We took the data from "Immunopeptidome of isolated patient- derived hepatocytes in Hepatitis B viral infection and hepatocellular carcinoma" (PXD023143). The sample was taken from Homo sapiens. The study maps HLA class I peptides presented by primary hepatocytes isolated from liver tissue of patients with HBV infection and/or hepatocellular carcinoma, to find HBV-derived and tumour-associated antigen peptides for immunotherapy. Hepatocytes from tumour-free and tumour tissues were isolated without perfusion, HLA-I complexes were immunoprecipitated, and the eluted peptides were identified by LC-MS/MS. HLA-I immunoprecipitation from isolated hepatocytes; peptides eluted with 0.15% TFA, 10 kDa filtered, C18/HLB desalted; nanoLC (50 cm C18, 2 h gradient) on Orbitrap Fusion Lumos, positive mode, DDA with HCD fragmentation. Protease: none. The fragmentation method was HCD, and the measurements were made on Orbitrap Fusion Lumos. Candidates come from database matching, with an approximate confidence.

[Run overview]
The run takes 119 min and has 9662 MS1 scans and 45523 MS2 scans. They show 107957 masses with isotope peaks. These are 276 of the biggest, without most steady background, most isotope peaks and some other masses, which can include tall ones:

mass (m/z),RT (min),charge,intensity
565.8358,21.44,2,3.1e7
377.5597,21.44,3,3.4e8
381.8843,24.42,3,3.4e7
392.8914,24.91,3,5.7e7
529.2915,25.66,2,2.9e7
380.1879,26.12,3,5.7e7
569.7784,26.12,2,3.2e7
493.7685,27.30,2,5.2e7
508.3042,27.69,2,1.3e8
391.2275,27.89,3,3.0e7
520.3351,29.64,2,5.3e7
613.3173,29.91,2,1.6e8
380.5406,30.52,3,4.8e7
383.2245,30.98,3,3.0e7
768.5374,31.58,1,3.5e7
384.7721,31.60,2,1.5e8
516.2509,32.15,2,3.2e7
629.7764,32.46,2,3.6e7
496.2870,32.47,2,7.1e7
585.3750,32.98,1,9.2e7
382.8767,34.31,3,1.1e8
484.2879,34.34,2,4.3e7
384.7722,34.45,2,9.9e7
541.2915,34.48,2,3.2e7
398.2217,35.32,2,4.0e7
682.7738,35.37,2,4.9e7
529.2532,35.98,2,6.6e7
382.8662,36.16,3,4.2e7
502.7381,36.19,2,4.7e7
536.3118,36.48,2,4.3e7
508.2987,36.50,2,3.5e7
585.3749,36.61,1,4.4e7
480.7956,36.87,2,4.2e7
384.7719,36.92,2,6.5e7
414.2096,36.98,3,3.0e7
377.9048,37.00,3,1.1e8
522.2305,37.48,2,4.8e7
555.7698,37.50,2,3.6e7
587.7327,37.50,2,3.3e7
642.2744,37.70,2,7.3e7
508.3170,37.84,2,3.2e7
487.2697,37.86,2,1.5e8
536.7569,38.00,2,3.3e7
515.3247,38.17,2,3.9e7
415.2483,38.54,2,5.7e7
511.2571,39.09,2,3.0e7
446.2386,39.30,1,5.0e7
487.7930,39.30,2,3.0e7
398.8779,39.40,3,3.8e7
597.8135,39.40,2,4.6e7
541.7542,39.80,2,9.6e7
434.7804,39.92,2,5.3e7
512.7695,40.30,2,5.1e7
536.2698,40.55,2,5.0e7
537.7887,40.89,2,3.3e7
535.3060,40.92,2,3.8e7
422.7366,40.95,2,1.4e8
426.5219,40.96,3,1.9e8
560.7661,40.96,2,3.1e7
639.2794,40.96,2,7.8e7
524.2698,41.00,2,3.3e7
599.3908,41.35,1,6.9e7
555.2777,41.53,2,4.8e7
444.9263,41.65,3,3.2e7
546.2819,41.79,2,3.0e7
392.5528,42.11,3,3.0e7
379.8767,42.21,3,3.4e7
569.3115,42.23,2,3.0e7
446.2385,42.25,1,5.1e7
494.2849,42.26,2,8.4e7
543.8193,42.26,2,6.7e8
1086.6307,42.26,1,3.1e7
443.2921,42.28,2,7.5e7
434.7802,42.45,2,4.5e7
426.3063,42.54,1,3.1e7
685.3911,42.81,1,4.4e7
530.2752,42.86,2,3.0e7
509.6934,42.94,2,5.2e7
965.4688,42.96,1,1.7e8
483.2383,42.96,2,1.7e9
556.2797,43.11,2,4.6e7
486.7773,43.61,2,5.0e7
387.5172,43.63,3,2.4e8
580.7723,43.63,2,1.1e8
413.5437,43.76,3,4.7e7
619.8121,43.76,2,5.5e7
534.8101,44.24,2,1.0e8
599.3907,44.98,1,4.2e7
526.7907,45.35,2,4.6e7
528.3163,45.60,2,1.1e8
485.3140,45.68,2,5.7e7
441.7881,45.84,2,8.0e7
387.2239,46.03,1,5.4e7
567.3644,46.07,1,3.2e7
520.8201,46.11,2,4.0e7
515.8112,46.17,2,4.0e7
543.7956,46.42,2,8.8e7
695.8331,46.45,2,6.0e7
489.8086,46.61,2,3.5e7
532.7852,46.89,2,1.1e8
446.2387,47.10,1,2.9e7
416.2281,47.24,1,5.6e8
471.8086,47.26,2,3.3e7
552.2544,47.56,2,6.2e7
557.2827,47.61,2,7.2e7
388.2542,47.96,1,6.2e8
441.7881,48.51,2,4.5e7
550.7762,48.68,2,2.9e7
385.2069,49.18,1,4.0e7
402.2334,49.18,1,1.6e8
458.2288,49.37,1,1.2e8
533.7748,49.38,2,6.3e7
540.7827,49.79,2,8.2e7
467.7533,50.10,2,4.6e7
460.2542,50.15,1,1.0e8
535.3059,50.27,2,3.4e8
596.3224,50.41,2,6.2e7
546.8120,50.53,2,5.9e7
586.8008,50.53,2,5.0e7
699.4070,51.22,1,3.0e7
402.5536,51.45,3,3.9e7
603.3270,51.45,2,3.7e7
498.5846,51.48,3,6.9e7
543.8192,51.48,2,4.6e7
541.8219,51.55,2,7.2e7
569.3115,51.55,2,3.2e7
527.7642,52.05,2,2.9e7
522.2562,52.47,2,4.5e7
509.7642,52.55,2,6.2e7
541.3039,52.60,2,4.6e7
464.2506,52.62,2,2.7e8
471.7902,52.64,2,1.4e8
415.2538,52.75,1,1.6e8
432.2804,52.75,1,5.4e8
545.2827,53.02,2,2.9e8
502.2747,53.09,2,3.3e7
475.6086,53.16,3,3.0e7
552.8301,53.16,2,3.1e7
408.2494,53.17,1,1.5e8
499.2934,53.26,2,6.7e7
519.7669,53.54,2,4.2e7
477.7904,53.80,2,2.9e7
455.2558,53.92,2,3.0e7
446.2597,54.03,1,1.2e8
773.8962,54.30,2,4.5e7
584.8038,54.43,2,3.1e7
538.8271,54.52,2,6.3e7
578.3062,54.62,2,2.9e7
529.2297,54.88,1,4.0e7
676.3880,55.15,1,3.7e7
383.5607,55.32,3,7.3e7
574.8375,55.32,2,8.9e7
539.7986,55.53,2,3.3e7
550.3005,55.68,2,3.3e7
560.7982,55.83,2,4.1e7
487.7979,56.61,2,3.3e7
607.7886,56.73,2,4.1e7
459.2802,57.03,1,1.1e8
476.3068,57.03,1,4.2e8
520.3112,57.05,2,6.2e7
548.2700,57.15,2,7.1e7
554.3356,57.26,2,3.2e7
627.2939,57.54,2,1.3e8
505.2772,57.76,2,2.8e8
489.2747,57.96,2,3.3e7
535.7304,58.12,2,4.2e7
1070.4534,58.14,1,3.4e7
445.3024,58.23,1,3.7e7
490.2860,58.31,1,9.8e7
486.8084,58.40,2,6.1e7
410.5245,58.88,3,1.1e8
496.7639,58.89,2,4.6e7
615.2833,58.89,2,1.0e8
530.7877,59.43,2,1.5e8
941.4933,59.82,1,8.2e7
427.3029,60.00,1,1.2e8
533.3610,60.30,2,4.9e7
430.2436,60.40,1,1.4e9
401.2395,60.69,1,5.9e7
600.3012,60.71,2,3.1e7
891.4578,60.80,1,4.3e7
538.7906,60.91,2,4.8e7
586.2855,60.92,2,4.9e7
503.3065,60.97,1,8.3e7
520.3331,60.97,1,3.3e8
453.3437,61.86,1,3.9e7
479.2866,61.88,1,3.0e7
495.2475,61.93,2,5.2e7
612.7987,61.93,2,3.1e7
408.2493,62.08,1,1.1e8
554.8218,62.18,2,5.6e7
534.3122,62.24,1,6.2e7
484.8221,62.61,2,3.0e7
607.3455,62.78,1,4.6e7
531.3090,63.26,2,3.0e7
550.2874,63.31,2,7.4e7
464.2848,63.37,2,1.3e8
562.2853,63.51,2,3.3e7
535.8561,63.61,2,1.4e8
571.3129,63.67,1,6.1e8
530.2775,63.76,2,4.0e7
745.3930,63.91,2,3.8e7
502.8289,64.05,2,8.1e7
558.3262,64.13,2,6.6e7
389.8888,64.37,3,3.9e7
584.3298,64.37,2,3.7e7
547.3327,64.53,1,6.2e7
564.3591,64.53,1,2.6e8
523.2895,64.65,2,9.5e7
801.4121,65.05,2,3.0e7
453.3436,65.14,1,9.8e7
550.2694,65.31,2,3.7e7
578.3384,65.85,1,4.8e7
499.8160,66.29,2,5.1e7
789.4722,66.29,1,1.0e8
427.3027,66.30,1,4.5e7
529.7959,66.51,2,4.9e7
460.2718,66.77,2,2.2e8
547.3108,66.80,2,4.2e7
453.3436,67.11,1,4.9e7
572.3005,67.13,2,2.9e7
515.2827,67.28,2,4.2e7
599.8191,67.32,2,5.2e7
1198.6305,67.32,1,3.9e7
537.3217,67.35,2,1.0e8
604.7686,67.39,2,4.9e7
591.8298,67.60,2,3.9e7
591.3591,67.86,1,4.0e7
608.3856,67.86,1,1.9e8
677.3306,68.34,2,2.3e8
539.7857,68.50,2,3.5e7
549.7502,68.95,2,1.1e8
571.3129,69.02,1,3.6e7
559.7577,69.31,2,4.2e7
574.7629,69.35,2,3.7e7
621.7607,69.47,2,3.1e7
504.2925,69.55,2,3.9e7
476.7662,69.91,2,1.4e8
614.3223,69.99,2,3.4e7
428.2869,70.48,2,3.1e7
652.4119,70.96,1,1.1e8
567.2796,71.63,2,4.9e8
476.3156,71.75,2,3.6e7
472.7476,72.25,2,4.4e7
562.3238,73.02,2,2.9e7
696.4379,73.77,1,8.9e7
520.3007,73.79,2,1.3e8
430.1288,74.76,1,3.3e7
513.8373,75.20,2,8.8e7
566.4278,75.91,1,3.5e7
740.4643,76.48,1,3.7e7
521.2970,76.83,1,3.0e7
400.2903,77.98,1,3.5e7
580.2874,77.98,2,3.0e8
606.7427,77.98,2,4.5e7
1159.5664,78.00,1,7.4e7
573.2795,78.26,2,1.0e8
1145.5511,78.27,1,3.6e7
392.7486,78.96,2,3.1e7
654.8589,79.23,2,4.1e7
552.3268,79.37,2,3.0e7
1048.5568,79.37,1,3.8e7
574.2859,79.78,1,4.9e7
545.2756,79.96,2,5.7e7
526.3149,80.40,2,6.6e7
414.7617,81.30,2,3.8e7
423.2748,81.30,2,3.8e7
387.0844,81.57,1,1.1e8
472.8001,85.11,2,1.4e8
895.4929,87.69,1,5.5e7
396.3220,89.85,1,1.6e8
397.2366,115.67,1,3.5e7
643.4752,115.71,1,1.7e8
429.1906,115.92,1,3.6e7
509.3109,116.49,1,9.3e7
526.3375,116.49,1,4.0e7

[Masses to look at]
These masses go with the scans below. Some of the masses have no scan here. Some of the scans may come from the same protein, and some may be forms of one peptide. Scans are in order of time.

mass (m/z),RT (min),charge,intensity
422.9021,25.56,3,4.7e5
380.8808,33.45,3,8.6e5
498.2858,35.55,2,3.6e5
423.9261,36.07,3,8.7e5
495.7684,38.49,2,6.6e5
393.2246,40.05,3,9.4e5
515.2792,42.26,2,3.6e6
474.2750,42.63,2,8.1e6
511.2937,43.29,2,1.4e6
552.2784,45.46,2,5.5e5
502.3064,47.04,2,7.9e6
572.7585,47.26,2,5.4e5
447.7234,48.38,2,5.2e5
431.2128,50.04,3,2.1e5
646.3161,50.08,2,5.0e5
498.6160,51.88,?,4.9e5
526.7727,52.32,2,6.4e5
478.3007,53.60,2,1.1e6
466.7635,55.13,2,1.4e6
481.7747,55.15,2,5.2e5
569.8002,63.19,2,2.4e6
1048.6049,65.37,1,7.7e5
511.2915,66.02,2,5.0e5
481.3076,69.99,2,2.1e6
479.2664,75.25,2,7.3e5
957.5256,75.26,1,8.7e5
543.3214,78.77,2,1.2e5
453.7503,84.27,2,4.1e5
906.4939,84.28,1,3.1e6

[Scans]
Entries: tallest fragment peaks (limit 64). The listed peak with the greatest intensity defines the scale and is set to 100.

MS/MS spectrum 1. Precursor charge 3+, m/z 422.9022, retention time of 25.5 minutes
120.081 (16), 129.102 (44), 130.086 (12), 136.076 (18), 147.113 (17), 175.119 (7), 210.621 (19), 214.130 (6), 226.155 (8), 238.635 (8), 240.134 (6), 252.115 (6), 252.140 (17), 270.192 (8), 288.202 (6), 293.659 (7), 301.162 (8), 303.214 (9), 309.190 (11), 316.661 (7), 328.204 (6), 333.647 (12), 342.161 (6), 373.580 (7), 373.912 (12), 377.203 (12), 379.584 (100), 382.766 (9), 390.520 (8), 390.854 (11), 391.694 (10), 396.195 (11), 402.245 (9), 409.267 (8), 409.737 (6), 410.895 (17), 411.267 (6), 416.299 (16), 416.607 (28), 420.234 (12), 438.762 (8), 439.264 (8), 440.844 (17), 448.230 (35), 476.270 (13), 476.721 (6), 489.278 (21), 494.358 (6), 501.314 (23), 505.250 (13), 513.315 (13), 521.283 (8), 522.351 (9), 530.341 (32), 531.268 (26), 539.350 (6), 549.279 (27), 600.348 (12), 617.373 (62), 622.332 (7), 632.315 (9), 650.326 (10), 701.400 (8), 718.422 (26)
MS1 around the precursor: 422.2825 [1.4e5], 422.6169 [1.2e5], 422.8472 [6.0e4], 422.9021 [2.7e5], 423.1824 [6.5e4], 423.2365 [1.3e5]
Call: GRSFTTSNIRK
Confidence: 0.99
Annotation: 120.081 imm. F, 129.102 y1-H2O, 130.086 y1-NH3, 147.113 y1, 214.130 b2, 301.162 b3, 303.214 y2, 309.190 y5++, 316.661 b6-H2O++, 416.299 y3, 420.234 a4, 448.230 b4, 513.315 y4-NH3, 521.283 a5, 530.341 y4, 531.268 b5-H2O, 549.279 b5, 600.348 y5-NH3, 617.373 y5, 622.332 a6, 632.315 b6-H2O, 650.326 b6, 701.400 y6-NH3, 718.422 y6

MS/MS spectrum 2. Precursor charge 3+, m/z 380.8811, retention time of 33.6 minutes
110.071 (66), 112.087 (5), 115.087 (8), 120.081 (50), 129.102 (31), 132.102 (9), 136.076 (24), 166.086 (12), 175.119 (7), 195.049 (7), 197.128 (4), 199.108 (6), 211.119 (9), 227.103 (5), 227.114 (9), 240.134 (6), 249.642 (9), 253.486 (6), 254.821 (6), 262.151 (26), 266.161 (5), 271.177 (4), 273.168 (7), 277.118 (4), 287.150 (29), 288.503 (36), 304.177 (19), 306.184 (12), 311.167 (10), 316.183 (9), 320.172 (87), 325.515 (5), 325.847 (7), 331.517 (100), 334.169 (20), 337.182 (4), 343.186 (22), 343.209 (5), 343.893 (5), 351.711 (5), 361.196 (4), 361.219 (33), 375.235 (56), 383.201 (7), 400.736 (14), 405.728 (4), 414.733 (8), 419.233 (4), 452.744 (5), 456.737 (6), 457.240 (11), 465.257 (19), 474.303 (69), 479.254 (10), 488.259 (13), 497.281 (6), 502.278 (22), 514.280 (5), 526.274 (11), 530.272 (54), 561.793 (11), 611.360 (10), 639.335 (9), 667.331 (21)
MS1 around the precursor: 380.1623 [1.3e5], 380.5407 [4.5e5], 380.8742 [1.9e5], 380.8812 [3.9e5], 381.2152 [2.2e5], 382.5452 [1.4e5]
Call: FRPEHVSRL
Confidence: 0.99
Annotation: 110.071 imm. H, 112.087 imm. R-NH3, 120.081 imm. F, 132.102 y1, 271.177 y2-NH3, 287.150 b2-NH3, 304.177 b2, 306.184 y5++, 334.169 b5++, 343.209 int. VSR, 375.235 y3, 383.201 int. RPE, 419.233 y7++, 474.303 y4, 497.281 y8++, 502.278 a4, 530.272 b4, 611.360 y5, 639.335 a5, 667.331 b5

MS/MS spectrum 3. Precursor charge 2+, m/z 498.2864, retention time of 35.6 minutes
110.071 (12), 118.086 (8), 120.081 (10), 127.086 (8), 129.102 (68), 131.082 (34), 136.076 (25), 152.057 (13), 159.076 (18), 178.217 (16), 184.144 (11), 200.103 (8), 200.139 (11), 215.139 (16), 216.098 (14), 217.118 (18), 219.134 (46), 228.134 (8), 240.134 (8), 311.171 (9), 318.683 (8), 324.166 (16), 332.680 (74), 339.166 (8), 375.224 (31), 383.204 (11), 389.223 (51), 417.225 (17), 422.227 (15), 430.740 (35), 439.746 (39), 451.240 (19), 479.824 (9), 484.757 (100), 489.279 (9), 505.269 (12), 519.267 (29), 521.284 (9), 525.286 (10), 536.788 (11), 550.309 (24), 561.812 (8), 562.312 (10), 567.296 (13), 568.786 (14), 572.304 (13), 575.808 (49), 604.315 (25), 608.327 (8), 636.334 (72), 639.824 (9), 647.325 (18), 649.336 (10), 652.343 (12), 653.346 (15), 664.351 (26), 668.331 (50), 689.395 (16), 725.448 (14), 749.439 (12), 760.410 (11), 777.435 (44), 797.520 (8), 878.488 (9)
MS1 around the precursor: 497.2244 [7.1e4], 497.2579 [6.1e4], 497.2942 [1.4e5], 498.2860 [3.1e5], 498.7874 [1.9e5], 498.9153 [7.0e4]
Call: KQGHVNLTV
Confidence: 0.90
Annotation: 110.071 imm. H, 118.086 y1, 217.118 b4-H2O++, 219.134 y2, 240.134 b2-NH3, 324.166 b6-NH3++, 332.680 b6++, 389.223 b7++, 430.740 b8-H2O++, 439.746 b8++, 451.240 b4, 489.279 p-H2O++, 550.309 b5, 647.325 b6-NH3, 664.351 b6, 749.439 a7, 760.410 b7-NH3, 777.435 b7, 878.488 b8

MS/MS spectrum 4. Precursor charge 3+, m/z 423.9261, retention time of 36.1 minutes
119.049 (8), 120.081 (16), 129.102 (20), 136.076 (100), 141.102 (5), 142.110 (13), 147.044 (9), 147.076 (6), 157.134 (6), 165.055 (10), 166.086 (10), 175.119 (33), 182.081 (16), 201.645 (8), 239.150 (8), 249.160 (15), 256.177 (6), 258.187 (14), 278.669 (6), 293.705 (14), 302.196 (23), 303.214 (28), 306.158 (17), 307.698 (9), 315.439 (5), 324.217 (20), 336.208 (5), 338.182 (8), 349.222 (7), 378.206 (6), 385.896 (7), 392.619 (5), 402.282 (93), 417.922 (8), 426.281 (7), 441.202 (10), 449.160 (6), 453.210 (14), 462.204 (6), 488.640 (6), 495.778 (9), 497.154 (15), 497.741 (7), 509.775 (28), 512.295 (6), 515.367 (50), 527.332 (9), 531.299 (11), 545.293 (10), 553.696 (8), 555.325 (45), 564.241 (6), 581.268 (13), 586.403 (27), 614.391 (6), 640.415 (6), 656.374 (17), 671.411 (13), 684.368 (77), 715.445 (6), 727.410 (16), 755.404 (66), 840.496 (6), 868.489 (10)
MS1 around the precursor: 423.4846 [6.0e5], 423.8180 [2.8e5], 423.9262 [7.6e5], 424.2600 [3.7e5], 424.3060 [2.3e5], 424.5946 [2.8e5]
Call: VRIGEEAIVKR
Confidence: 0.99
Annotation: 120.081 b2-NH3++, 175.119 y1, 201.645 y3++, 239.150 b2-NH3, 256.177 b2, 258.187 y4++, 293.705 y5++, 303.214 y2, 349.222 y6-H2O++, 378.206 b7++, 402.282 y3, 417.922 p-H2O+++, 426.281 b4, 515.367 y4, 527.332 a5, 555.325 b5, 586.403 y5, 656.374 a6, 684.368 b6, 715.445 y6, 727.410 a7, 755.404 b7, 840.496 a8, 868.489 b8

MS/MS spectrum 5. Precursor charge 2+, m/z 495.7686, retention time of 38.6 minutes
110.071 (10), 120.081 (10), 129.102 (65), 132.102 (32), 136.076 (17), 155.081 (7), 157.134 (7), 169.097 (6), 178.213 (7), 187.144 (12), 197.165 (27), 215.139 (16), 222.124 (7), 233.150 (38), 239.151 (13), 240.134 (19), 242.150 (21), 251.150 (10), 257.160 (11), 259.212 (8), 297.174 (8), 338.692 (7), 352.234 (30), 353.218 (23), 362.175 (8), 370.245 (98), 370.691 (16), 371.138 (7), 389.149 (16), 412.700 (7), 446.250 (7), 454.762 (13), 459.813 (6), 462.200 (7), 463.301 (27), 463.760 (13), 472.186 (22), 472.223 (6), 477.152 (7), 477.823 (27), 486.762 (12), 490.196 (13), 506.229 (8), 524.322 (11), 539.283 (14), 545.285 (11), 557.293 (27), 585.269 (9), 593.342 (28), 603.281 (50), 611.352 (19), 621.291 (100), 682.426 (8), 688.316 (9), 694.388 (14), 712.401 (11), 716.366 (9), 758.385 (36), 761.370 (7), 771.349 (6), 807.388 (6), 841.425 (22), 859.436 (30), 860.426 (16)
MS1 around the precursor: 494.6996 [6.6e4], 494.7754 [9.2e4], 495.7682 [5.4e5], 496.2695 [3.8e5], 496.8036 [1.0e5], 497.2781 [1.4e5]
Call: KQLPGSM(ox)TI
Confidence: 0.99
Annotation: 132.102 y1, 155.081 int. PG, 215.139 y2-H2O, 233.150 y2, 239.151 b2-H2O, 240.134 b2-NH3, 242.150 int. QL, 257.160 b2, 297.174 b6-H2O++, 352.234 b3-H2O, 353.218 b3-NH3, 362.175 y3-H2O, 370.245 b3, 370.691 b7-H2O++, 389.149 int. PGSM(ox), 486.762 p-H2O++, 490.196 int. PGSM(ox)T, 506.229 y5-H2O, 524.322 b5, 557.293 y6-CH4SO, 593.342 b6-H2O, 603.281 y6-H2O, 611.352 b6, 621.291 y6, 694.388 b7-CH4SO, 716.366 y7-H2O, 758.385 b7, 841.425 b8-H2O, 859.436 b8

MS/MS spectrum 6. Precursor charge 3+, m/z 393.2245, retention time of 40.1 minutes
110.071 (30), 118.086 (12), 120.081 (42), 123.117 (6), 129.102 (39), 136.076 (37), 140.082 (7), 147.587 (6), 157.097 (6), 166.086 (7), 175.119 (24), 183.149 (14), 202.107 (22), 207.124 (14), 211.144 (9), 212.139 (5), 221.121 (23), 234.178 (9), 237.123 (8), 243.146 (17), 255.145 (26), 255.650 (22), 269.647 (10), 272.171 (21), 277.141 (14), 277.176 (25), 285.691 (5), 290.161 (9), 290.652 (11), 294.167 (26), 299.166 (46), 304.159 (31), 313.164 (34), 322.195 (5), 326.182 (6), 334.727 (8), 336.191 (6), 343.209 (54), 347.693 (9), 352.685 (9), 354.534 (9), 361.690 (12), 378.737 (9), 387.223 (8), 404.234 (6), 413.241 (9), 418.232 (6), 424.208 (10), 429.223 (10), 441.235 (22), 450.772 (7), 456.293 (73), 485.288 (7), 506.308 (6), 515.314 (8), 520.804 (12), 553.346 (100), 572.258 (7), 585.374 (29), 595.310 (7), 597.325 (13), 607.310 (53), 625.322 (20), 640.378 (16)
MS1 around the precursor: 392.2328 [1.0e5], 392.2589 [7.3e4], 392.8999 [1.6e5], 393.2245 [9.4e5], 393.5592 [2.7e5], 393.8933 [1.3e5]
Call: HRFPSPLAPR
Confidence: 0.99
Annotation: 110.071 imm. H, 120.081 imm. F, 147.587 b2++, 175.119 y1, 183.149 int. PL-CO, 211.144 int. PL, 221.121 b3++, 255.145 y2-NH3, 269.647 b4++, 272.171 y2, 277.141 b2-NH3, 277.176 y5++, 294.167 b2, 304.159 b5-H2O++, 313.164 b5++, 326.182 y3-NH3, 343.209 y3, 352.685 b6-H2O++, 361.690 b6++, 387.223 p-H2O+++, 413.241 a3, 418.232 b7++, 424.208 b3-NH3, 441.235 b3, 456.293 y4, 520.804 y9++, 553.346 y5, 597.325 a5, 607.310 b5-H2O, 625.322 b5, 640.378 y6

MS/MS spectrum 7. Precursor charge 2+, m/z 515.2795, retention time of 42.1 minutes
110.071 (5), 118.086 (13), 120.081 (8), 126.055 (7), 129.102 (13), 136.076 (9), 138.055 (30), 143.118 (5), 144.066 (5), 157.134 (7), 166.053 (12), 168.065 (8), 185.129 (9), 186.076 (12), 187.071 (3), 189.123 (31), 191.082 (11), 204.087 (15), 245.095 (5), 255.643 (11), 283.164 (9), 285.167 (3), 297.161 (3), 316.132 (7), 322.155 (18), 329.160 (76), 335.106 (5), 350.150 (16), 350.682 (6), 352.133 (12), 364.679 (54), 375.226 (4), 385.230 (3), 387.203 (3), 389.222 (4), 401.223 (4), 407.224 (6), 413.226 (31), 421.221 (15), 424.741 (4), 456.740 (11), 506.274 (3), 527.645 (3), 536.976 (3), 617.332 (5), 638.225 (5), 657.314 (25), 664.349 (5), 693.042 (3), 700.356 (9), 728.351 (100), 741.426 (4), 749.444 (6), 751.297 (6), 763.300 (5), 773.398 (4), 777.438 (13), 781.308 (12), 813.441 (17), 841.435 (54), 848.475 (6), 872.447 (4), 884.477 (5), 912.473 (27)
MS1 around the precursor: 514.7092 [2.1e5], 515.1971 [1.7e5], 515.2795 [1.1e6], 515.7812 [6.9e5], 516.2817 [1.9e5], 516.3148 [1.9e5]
Call: RQQPM(ox)ALAV
Confidence: 0.99
Annotation: 118.086 y1, 157.134 int. AL-CO, 185.129 int. AL, 189.123 y2, 245.095 int. PM(ox), 255.643 b4++, 285.167 b2, 316.132 int. PM(ox)A, 329.160 b5++, 364.679 b6++, 385.230 a3, 413.226 b3, 421.221 b7++, 456.740 b8++, 506.274 p-H2O++, 617.332 y6, 657.314 b5, 664.349 b6-CH4SO, 700.356 a6, 728.351 b6, 777.438 b7-CH4SO, 813.441 a7, 841.435 b7, 848.475 b8-CH4SO, 884.477 a8, 912.473 b8

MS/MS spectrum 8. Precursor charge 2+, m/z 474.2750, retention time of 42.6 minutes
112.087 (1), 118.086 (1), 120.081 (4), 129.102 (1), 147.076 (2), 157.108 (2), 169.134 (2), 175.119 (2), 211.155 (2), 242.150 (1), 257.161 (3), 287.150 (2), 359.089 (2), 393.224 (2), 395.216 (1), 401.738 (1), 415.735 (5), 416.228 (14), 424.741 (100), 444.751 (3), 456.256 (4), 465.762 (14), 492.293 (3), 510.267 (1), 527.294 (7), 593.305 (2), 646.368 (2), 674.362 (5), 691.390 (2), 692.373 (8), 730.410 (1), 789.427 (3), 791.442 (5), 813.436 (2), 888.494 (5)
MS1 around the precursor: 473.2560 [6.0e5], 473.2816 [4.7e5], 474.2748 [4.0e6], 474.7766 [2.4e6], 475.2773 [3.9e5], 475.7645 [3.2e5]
Call: no peptide assigned

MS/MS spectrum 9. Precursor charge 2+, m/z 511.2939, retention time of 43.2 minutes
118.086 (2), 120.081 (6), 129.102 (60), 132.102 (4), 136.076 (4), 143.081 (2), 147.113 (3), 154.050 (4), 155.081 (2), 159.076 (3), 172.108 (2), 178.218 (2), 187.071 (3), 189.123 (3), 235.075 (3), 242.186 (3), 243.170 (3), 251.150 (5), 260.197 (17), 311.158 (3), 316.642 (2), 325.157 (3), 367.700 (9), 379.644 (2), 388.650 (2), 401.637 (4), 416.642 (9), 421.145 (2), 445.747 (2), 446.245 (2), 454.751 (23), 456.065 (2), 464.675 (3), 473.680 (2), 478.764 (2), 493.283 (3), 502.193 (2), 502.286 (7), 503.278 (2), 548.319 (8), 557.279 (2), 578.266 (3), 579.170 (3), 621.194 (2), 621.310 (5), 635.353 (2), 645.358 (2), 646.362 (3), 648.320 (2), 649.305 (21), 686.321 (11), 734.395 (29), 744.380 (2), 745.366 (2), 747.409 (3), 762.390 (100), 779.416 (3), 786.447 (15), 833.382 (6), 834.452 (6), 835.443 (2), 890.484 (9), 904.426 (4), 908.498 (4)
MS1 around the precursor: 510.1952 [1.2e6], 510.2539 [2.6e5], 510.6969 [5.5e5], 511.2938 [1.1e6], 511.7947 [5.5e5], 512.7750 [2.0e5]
Call: GSYRNALKI
Confidence: 0.99
Annotation: 132.102 y1, 136.076 imm. Y, 242.186 y2-H2O, 243.170 y2-NH3, 260.197 y2, 316.642 b6-NH3++, 325.157 b6++, 445.747 b8++, 446.245 b8++ 13C, 502.286 p-H2O++, 578.266 b5, 621.310 a6, 649.305 b6, 734.395 a7, 744.380 b7-H2O, 745.366 b7-NH3, 762.390 b7, 890.484 b8

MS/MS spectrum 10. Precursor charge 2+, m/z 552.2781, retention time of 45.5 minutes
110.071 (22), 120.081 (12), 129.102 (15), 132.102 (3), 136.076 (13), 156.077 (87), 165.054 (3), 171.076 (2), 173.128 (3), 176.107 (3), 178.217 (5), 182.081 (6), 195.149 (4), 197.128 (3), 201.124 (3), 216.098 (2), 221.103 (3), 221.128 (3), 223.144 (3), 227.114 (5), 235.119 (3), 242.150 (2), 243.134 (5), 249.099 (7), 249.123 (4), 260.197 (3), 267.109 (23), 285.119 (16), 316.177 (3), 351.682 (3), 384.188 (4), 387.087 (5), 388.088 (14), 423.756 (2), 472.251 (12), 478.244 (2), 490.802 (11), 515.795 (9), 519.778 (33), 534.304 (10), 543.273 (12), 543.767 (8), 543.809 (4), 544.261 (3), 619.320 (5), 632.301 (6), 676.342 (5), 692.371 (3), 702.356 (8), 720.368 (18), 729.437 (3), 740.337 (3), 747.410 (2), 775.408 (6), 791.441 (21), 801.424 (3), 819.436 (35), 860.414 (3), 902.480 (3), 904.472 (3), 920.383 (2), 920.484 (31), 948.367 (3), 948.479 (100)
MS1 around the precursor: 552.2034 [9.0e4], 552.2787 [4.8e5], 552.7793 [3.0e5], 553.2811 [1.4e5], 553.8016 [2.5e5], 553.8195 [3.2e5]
Call: SRLDFTVEH
Confidence: 0.99
Annotation: 110.071 imm. H, 120.081 imm. F, 156.077 y1, 173.128 int. TV-CO, 201.124 int. TV, 221.128 int. FT-CO, 227.114 b2-NH3, 249.123 int. FT, 267.109 y2-H2O, 285.119 y2, 351.682 b6-H2O++, 384.188 y3, 472.251 b4, 543.273 p-H2O++, 543.767 p-NH3++, 619.320 b5, 632.301 y5, 692.371 a6, 702.356 b6-H2O, 720.368 b6, 791.441 a7, 801.424 b7-H2O, 819.436 b7, 860.414 y7, 920.484 a8, 948.479 b8

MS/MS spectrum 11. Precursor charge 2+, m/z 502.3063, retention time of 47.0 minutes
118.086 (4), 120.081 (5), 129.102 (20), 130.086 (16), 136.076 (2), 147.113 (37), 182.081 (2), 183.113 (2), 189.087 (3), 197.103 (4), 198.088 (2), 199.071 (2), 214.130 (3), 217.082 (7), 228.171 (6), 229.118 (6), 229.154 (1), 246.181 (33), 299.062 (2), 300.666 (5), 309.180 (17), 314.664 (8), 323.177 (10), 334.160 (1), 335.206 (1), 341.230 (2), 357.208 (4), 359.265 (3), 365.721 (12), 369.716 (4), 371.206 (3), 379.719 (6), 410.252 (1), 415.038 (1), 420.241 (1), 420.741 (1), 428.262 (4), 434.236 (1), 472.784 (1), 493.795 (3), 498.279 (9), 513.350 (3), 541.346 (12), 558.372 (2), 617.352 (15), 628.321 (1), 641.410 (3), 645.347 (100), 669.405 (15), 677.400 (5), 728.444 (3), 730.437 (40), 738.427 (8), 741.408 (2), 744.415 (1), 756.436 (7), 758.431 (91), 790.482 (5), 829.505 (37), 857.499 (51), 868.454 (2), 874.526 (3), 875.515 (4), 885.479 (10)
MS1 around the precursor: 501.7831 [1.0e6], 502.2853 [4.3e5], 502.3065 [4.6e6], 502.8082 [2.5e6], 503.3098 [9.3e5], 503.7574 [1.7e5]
Call: GRIGNFIVK
Confidence: 0.99
Annotation: 120.081 imm. F, 129.102 y1-H2O, 130.086 y1-NH3, 147.113 y1, 197.103 b2-NH3, 214.130 b2, 228.171 y2-H2O, 229.154 y2-NH3, 246.181 y2, 314.664 b6-NH3++, 323.177 b6++, 359.265 y3, 371.206 b7-NH3++, 379.719 b7++, 420.741 b8-NH3++, 493.795 p-NH3++, 498.279 b5, 617.352 a6, 628.321 b6-NH3, 645.347 b6, 677.400 y6, 730.437 a7, 741.408 b7-NH3, 758.431 b7, 790.482 y7, 829.505 a8, 857.499 b8

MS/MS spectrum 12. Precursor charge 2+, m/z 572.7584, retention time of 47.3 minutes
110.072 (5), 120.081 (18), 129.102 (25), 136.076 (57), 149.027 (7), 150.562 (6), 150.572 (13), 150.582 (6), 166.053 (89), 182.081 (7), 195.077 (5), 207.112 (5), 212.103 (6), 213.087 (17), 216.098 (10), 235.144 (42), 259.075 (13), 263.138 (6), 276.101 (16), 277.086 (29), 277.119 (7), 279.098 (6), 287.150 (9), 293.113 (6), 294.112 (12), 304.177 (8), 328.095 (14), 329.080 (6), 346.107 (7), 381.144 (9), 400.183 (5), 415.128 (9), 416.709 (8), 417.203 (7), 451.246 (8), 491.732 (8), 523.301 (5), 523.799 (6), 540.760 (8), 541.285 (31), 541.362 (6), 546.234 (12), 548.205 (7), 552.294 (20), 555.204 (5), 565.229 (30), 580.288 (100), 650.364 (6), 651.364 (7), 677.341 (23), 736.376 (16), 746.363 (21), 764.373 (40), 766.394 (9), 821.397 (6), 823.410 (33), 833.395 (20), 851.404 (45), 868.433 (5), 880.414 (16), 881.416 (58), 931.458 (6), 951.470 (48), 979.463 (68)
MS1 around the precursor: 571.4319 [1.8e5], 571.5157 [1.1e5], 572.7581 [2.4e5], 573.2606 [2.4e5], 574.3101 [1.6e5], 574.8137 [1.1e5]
Call: FRFEPSSQM(ox)
Confidence: 0.99
Annotation: 120.081 imm. F, 166.053 y1, 216.098 int. SQ, 276.101 y2-H2O, 277.086 y2-NH3, 277.119 int. FE, 287.150 b2-NH3, 294.112 y2, 304.177 b2, 381.144 y3, 400.183 int. PSSQ, 417.203 b7-H2O++, 451.246 b3, 540.760 p-CH4SO++, 548.205 y5-NH3, 552.294 a4, 565.229 y5, 580.288 b4, 677.341 b5, 736.376 a6, 746.363 b6-H2O, 764.373 b6, 823.410 a7, 833.395 b7-H2O, 851.404 b7, 951.470 a8, 979.463 b8

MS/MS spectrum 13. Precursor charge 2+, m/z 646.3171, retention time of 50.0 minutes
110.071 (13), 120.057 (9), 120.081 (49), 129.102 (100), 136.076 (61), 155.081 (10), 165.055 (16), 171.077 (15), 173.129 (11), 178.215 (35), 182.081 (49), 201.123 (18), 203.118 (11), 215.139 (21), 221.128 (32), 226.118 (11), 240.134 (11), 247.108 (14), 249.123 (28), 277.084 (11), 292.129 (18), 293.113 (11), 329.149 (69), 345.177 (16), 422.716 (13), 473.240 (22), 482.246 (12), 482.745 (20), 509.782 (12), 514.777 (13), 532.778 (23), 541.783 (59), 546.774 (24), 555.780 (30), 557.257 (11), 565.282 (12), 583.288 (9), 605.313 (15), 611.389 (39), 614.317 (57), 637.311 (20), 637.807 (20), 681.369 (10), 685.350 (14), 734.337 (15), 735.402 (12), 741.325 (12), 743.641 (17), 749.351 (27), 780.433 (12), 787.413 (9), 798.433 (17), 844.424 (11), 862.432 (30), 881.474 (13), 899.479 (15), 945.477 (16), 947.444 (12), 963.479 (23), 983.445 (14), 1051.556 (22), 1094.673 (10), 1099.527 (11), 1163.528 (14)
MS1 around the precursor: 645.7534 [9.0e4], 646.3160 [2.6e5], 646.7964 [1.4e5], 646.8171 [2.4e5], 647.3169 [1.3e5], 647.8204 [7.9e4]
Call: KTDM(ox)EKLTFY
Confidence: 0.99
Annotation: 120.081 imm. F, 136.076 imm. Y, 182.081 y1, 329.149 y2, 345.177 b3, 422.716 b7-H2O++, 473.240 b8-H2O++, 482.246 b8++, 546.774 b9-H2O++, 555.780 b9++, 557.257 b5-CH4SO, 614.317 p-CH4SO++, 637.311 p-H2O++, 637.807 p-NH3++, 685.350 b6-CH4SO, 749.351 b6, 798.433 b7-CH4SO, 844.424 b7-H2O, 862.432 b7, 899.479 b8-CH4SO, 945.477 b8-H2O, 947.444 y7, 963.479 b8, 1099.527 y9-CH4SO, 1163.528 y9

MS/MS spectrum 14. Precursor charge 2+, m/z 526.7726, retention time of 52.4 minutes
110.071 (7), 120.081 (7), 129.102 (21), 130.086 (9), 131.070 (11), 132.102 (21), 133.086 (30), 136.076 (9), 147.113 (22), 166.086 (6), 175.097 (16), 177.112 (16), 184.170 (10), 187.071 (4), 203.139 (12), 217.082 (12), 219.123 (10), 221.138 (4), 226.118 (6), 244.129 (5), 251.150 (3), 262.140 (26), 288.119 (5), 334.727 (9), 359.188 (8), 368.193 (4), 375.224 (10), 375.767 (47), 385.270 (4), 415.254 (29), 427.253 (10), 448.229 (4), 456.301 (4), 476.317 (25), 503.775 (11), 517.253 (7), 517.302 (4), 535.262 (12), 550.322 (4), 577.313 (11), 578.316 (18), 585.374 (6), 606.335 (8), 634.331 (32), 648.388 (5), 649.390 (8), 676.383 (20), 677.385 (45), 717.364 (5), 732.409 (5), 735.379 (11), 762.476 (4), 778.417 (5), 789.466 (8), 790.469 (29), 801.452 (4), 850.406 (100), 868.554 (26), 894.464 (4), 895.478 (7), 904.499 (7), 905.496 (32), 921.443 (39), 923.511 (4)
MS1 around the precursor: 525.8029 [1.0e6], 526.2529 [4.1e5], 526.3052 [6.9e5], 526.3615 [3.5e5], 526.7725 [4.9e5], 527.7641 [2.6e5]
Call: RQYSVTDAL
Confidence: 0.99
Annotation: 132.102 y1, 136.076 imm. Y, 203.139 y2, 288.119 int. TDA, 359.188 b6-H2O++, 368.193 b6++, 448.229 b3, 517.253 b4-H2O, 535.262 b4, 606.335 a5, 634.331 b5, 717.364 b6-H2O, 735.379 b6, 850.406 b7, 921.443 b8

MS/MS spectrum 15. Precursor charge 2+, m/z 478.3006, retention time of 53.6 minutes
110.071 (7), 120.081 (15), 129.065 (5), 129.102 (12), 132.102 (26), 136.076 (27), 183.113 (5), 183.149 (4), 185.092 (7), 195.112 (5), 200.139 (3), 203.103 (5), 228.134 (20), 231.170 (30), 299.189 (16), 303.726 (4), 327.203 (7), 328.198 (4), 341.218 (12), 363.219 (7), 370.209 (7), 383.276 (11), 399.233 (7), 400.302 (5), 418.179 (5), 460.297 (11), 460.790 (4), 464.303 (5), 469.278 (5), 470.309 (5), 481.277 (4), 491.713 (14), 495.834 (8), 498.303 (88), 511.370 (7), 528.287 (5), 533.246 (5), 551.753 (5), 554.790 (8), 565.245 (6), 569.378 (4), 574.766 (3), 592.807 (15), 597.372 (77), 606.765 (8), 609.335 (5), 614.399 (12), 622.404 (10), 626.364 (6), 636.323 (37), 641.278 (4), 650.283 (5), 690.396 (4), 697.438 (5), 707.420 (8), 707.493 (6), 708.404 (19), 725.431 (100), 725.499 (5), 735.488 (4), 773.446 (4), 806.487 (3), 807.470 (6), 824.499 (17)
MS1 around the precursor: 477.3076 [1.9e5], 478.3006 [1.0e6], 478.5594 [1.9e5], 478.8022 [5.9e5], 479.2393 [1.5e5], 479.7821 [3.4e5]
Call: KQAAVVQVL
Confidence: 0.98
Annotation: 132.102 y1, 200.139 int. VQ-CO, 228.134 int. VQ, 231.170 y2, 299.189 b6++, 327.203 int. VVQ, 328.198 b3, 341.218 y3-H2O, 363.219 b7++, 370.209 int. QAAV, 399.233 b4, 470.309 a5, 481.277 b5-NH3, 498.303 b5, 569.378 a6, 597.372 b6, 697.438 a7, 707.420 b7-H2O, 708.404 b7-NH3, 725.431 b7, 806.487 b8-H2O, 807.470 b8-NH3, 824.499 b8

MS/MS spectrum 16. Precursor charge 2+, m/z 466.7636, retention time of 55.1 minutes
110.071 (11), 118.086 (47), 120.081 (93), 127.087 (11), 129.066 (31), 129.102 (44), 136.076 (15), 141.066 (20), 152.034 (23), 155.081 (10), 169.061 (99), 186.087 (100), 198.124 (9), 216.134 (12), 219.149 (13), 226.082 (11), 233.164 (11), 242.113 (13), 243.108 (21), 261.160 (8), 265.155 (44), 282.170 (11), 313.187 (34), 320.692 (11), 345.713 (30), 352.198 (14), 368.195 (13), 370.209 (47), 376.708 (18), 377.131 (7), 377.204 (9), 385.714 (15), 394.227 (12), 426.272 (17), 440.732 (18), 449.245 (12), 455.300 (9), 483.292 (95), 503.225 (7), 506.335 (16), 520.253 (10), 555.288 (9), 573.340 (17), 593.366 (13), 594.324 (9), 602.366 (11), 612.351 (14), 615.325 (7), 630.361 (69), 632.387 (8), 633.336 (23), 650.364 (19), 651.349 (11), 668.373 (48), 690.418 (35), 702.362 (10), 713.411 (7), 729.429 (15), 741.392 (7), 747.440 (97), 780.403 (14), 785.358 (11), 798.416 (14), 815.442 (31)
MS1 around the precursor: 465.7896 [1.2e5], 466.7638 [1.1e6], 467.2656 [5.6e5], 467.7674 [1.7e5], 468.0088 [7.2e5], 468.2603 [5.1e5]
Call: GQGPSKLFV
Confidence: 0.99
Annotation: 118.086 y1, 120.081 imm. F, 127.087 int. GP-CO, 155.081 int. GP, 169.061 b2-NH3, 186.087 b2, 198.124 int. SK-H2O, 216.134 int. SK, 226.082 b3-NH3, 233.164 int. LF-CO, 242.113 int. GPS, 243.108 b3, 261.160 int. LF, 265.155 y2, 313.187 int. PSK, 345.713 y6++, 370.209 int. GPSK, 426.272 int. PSKL, 506.335 y4, 555.288 b6, 573.340 int. PSKLF, 593.366 y5, 650.364 b7-H2O, 651.349 b7-NH3, 668.373 b7, 690.418 y6, 729.429 y7-H2O, 747.440 y7, 798.416 b8-NH3, 815.442 b8

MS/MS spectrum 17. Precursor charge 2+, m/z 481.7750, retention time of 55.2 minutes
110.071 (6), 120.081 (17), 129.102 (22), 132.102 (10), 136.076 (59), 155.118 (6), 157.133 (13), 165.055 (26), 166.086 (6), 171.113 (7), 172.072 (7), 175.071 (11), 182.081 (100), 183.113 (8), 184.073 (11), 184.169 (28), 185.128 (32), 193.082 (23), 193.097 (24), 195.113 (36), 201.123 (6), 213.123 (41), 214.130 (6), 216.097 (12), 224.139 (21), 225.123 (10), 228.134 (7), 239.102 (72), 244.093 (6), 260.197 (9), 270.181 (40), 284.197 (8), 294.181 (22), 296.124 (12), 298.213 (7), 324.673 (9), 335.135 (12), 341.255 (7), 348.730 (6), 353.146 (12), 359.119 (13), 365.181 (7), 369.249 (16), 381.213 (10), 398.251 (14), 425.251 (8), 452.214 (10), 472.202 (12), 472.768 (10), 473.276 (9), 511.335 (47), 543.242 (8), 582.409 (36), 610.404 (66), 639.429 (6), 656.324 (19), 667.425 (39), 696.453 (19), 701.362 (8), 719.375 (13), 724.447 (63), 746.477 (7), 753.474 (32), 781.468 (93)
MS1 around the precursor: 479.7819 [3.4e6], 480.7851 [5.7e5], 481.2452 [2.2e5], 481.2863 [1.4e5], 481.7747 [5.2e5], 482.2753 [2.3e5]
Call: GRLAIVGGGY
Confidence: 0.99
Annotation: 136.076 imm. Y, 157.133 int. LA-CO, 172.072 int. GGG, 182.081 y1, 185.128 int. LA, 214.130 b2, 239.102 y2, 270.181 int. IVG, 284.197 int. AIV, 296.124 y3, 298.213 int. LAI, 335.135 y4-H2O, 353.146 y4, 398.251 b4, 452.214 y5, 472.768 p-H2O++, 511.335 b5, 582.409 a6, 610.404 b6, 639.429 a7, 667.425 b7, 696.453 a8, 724.447 b8, 753.474 a9, 781.468 b9

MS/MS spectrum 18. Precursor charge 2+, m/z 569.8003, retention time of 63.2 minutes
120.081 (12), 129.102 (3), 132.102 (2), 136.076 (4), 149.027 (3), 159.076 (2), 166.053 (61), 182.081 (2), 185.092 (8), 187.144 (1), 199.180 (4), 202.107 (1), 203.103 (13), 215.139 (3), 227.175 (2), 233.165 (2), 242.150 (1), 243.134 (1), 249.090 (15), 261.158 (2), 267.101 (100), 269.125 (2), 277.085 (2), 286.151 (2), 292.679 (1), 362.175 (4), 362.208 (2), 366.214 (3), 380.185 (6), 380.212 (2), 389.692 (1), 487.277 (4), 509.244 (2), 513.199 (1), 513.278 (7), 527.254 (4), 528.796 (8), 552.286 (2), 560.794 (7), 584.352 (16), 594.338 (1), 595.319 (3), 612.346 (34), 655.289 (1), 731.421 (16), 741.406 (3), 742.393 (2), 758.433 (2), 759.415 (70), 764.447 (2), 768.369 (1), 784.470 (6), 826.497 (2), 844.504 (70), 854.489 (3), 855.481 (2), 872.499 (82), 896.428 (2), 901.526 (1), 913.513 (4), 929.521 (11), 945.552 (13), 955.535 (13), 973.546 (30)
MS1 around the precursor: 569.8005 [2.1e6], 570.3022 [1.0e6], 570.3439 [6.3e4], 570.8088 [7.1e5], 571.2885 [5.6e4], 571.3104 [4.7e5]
Call: ERLNVFITM(ox)
Confidence: 0.99
Annotation: 120.081 imm. F, 166.053 y1, 187.144 int. IT-CO, 203.103 y2-CH4SO, 215.139 int. IT, 233.165 int. FI-CO, 249.090 y2-H2O, 261.158 int. FI, 267.101 y2, 269.125 b2-NH3, 286.151 b2, 362.175 y3-H2O, 362.208 int. FIT, 380.185 y3, 380.212 b6++, 487.277 b8++, 509.244 y4-H2O, 513.278 b4, 527.254 y4, 560.794 p-H2O++, 584.352 a5, 594.338 b5-H2O, 595.319 b5-NH3, 612.346 b5, 731.421 a6, 741.406 b6-H2O, 742.393 b6-NH3, 759.415 b6, 844.504 a7, 854.489 b7-H2O, 872.499 b7, 945.552 a8, 955.535 b8-H2O, 973.546 b8

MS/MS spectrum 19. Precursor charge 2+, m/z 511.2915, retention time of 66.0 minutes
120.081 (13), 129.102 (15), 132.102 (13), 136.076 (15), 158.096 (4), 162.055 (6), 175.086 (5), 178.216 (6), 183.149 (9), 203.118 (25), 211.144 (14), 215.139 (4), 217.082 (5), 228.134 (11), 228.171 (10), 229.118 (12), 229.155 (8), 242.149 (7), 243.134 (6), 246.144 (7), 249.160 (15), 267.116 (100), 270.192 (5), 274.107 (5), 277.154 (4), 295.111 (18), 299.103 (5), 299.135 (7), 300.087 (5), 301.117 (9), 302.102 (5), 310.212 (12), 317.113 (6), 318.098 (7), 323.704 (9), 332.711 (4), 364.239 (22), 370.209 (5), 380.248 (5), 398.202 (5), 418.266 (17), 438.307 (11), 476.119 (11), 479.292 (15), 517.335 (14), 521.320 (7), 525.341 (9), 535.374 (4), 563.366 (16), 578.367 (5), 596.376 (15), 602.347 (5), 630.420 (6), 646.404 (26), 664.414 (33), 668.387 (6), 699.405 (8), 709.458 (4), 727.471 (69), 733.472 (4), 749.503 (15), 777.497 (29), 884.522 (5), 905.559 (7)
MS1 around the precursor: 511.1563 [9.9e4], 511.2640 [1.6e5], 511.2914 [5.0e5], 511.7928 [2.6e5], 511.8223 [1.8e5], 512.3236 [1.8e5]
Call: M(ox)FPLVKSAL
Confidence: 0.99
Annotation: 120.081 imm. F, 132.102 y1, 267.116 a2, 295.111 b2, 310.212 int. PLV, 364.239 y7++, 418.266 y4, 438.307 int. PLVK, 479.292 p-CH4SO++, 517.335 y5, 525.341 int. PLVKS, 596.376 int. PLVKSA, 630.420 y6, 709.458 y7-H2O, 727.471 y7

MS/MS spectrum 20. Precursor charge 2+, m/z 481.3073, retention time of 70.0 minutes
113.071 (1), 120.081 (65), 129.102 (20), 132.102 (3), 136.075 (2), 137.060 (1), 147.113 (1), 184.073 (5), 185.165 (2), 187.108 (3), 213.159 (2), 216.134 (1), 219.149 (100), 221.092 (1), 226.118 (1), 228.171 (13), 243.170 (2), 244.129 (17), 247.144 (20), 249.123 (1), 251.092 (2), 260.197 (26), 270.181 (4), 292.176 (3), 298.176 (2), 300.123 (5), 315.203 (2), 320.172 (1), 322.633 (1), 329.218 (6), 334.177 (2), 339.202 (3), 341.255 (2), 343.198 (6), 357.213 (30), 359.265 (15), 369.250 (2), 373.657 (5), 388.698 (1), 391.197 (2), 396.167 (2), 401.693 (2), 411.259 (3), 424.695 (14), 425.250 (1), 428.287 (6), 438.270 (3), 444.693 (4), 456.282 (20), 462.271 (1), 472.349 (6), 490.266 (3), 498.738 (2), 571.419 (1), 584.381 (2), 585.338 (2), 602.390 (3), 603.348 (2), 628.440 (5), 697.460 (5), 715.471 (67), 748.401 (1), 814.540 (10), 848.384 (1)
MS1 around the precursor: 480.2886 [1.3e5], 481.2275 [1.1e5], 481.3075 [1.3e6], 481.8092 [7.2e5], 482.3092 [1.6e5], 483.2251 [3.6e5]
Call: FVSGVIVKI
Confidence: 0.99
Annotation: 120.081 imm. F, 132.102 y1, 185.165 int. VI-CO, 187.108 int. VS, 213.159 int. VI, 219.149 a2, 226.118 int. VSG-H2O, 228.171 int. VK, 243.170 y2-NH3, 244.129 int. VSG, 247.144 b2, 260.197 y2, 270.181 int. GVI, 334.177 b3, 341.255 y3-H2O, 343.198 int. VSGV, 357.213 int. SGVI, 359.265 y3, 369.250 int. GVIV, 391.197 b4, 462.271 a5, 472.349 y4, 490.266 b5, 571.419 y5, 585.338 b6-H2O, 603.348 b6, 628.440 y6, 697.460 y7-H2O, 715.471 y7, 814.540 y8

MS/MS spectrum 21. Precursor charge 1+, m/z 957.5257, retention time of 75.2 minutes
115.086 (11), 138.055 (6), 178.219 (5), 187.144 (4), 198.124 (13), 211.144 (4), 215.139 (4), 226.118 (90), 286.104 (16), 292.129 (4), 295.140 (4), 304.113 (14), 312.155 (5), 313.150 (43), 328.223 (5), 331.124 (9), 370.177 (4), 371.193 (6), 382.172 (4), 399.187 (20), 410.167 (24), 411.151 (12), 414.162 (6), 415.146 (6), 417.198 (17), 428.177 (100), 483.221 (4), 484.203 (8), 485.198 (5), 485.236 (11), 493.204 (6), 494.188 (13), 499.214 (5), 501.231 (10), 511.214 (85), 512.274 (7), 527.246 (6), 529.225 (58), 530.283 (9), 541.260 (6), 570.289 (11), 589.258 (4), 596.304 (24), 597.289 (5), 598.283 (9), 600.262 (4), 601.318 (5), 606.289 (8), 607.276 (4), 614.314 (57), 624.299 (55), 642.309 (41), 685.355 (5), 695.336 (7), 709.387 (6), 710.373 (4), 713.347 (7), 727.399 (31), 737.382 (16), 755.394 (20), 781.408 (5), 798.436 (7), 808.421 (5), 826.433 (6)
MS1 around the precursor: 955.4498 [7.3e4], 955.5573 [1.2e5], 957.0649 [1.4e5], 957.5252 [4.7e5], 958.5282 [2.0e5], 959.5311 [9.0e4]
Call: PQSDTILAI
Confidence: 0.99
Annotation: 187.144 int. TI-CO, 198.124 a2, 215.139 int. TI, 226.118 b2, 286.104 int. SDT-H2O, 304.113 int. SDT, 313.150 b3, 328.223 int. TIL, 331.124 int. QSD, 410.167 b4-H2O, 411.151 b4-NH3, 417.198 int. SDTI, 428.177 b4, 501.231 a5, 511.214 b5-H2O, 529.225 b5, 614.314 a6, 624.299 b6-H2O, 642.309 b6, 727.399 a7, 737.382 b7-H2O, 755.394 b7, 798.436 a8, 808.421 b8-H2O, 826.433 b8

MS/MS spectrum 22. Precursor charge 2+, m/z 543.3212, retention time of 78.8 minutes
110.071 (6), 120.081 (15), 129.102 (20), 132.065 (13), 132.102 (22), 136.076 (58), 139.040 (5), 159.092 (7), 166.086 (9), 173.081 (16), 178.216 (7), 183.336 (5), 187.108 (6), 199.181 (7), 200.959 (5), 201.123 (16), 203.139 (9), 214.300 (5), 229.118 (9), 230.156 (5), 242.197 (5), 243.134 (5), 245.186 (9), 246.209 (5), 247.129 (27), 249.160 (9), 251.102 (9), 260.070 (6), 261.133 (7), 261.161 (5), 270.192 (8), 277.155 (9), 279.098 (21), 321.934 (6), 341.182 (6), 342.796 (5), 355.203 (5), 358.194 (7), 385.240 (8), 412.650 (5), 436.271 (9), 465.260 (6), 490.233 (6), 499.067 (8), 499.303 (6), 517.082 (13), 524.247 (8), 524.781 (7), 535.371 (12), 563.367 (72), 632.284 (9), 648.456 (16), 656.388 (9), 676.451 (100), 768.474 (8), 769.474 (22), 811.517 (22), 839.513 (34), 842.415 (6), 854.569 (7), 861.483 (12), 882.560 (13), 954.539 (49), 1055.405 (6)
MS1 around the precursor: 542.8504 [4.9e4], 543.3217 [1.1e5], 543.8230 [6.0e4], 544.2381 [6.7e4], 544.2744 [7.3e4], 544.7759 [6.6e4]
Call: RLPPVLYDI
Confidence: 0.99
Annotation: 132.102 y1, 136.076 imm. Y, 229.118 y2-H2O, 242.197 a2, 247.129 y2, 249.160 int. LY-CO, 251.102 int. YD-CO, 270.192 b2, 277.155 int. LY, 279.098 int. YD, 535.371 a5, 563.367 b5, 648.456 a6, 676.451 b6, 811.517 a7, 839.513 b7, 954.539 b8

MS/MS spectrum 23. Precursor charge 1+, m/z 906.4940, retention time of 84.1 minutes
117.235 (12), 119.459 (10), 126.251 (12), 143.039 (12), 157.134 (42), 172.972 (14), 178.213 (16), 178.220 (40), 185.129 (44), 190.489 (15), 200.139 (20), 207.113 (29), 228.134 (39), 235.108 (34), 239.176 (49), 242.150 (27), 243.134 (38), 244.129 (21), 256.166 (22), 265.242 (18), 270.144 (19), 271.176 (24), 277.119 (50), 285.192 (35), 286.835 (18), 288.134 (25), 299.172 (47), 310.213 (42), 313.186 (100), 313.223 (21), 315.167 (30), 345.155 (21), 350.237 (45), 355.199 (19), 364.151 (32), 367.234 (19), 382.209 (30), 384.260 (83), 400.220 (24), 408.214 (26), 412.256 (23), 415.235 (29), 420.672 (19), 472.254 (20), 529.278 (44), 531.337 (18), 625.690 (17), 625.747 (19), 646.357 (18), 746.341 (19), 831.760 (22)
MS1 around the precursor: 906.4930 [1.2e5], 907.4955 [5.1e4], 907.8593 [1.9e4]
Call: ALAGVSFEI
Confidence: 0.98
Annotation: 157.134 a2, 185.129 b2, 243.134 y2-H2O, 256.166 b3, 285.192 a4, 313.186 b4, 384.260 a5, 408.214 y3, 412.256 b5, 646.357 b7

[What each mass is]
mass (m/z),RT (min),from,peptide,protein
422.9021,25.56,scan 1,GRSFTTSNIRK,ZNF143 (or a close relative)
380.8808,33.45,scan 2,FRPEHVSRL,NLRC5
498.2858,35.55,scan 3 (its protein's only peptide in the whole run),KQGHVNLTV,MAGI1 (rests on one peptide)
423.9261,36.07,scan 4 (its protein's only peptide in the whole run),VRIGEEAIVKR,ZBTB4 (rests on one peptide)
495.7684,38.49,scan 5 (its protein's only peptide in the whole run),KQLPGSM(ox)TI,TBCE (rests on one peptide)
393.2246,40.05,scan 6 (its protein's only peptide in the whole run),HRFPSPLAPR,RNASEK (rests on one peptide)
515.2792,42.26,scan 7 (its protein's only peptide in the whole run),RQQPM(ox)ALAV,GAA (rests on one peptide)
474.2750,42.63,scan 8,unknown,-
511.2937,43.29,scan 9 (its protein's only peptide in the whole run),GSYRNALKI,DENND1A (rests on one peptide)
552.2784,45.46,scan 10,SRLDFTVEH,NOMO2 (or a close relative)
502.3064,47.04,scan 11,GRIGNFIVK,SORD
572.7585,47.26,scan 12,FRFEPSSQM(ox),NOMO2 (or a close relative)
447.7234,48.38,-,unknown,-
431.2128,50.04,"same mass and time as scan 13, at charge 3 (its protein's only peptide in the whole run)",KTDM(ox)EKLTFY,EFR3A (rests on one peptide)
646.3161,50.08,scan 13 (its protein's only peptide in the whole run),KTDM(ox)EKLTFY,EFR3A (rests on one peptide)
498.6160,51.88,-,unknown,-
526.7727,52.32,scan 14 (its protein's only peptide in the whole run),RQYSVTDAL,APPBP2 (rests on one peptide)
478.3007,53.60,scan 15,KQAAVVQVL,NLRC5
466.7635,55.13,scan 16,GQGPSKLFV,PLXNA3
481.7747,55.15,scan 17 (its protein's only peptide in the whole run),GRLAIVGGGY,DHRS9 (rests on one peptide)
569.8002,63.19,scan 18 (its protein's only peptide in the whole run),ERLNVFITM(ox),FPR3 (rests on one peptide)
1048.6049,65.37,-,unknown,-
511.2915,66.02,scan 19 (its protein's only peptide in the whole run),M(ox)FPLVKSAL,COX7B (rests on one peptide)
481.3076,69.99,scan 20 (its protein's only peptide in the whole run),FVSGVIVKI,LARP7 (rests on one peptide)
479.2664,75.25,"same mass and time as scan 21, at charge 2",PQSDTILAI,ZNF143
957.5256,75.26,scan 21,PQSDTILAI,ZNF143
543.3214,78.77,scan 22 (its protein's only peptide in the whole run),RLPPVLYDI,DCAF5 (rests on one peptide)
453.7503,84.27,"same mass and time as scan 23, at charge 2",ALAGVSFEI,NOMO2 (or a close relative)
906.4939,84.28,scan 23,ALAGVSFEI,NOMO2 (or a close relative)

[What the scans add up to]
- Scans 1 and 21: 2 peptides of Zinc finger protein 143 (ZNF143, P52747). These scans cover residues 152-160 and 335-345 of its 638 residues. 1 of the peptides could also come from a close relative.
- Scans 2 and 15: 2 peptides of Protein NLRC5 (NLRC5, Q86WI3). These scans cover residues 591-599 and 1335-1343 of its 1866 residues.
- Scans 10, 12 and 23: 3 peptides of BOS complex subunit NOMO2 (NOMO2, Q5JPE7). These scans cover residues 307-315, 874-882 and 933-941 of its 1267 residues. Each could also come from a close relative.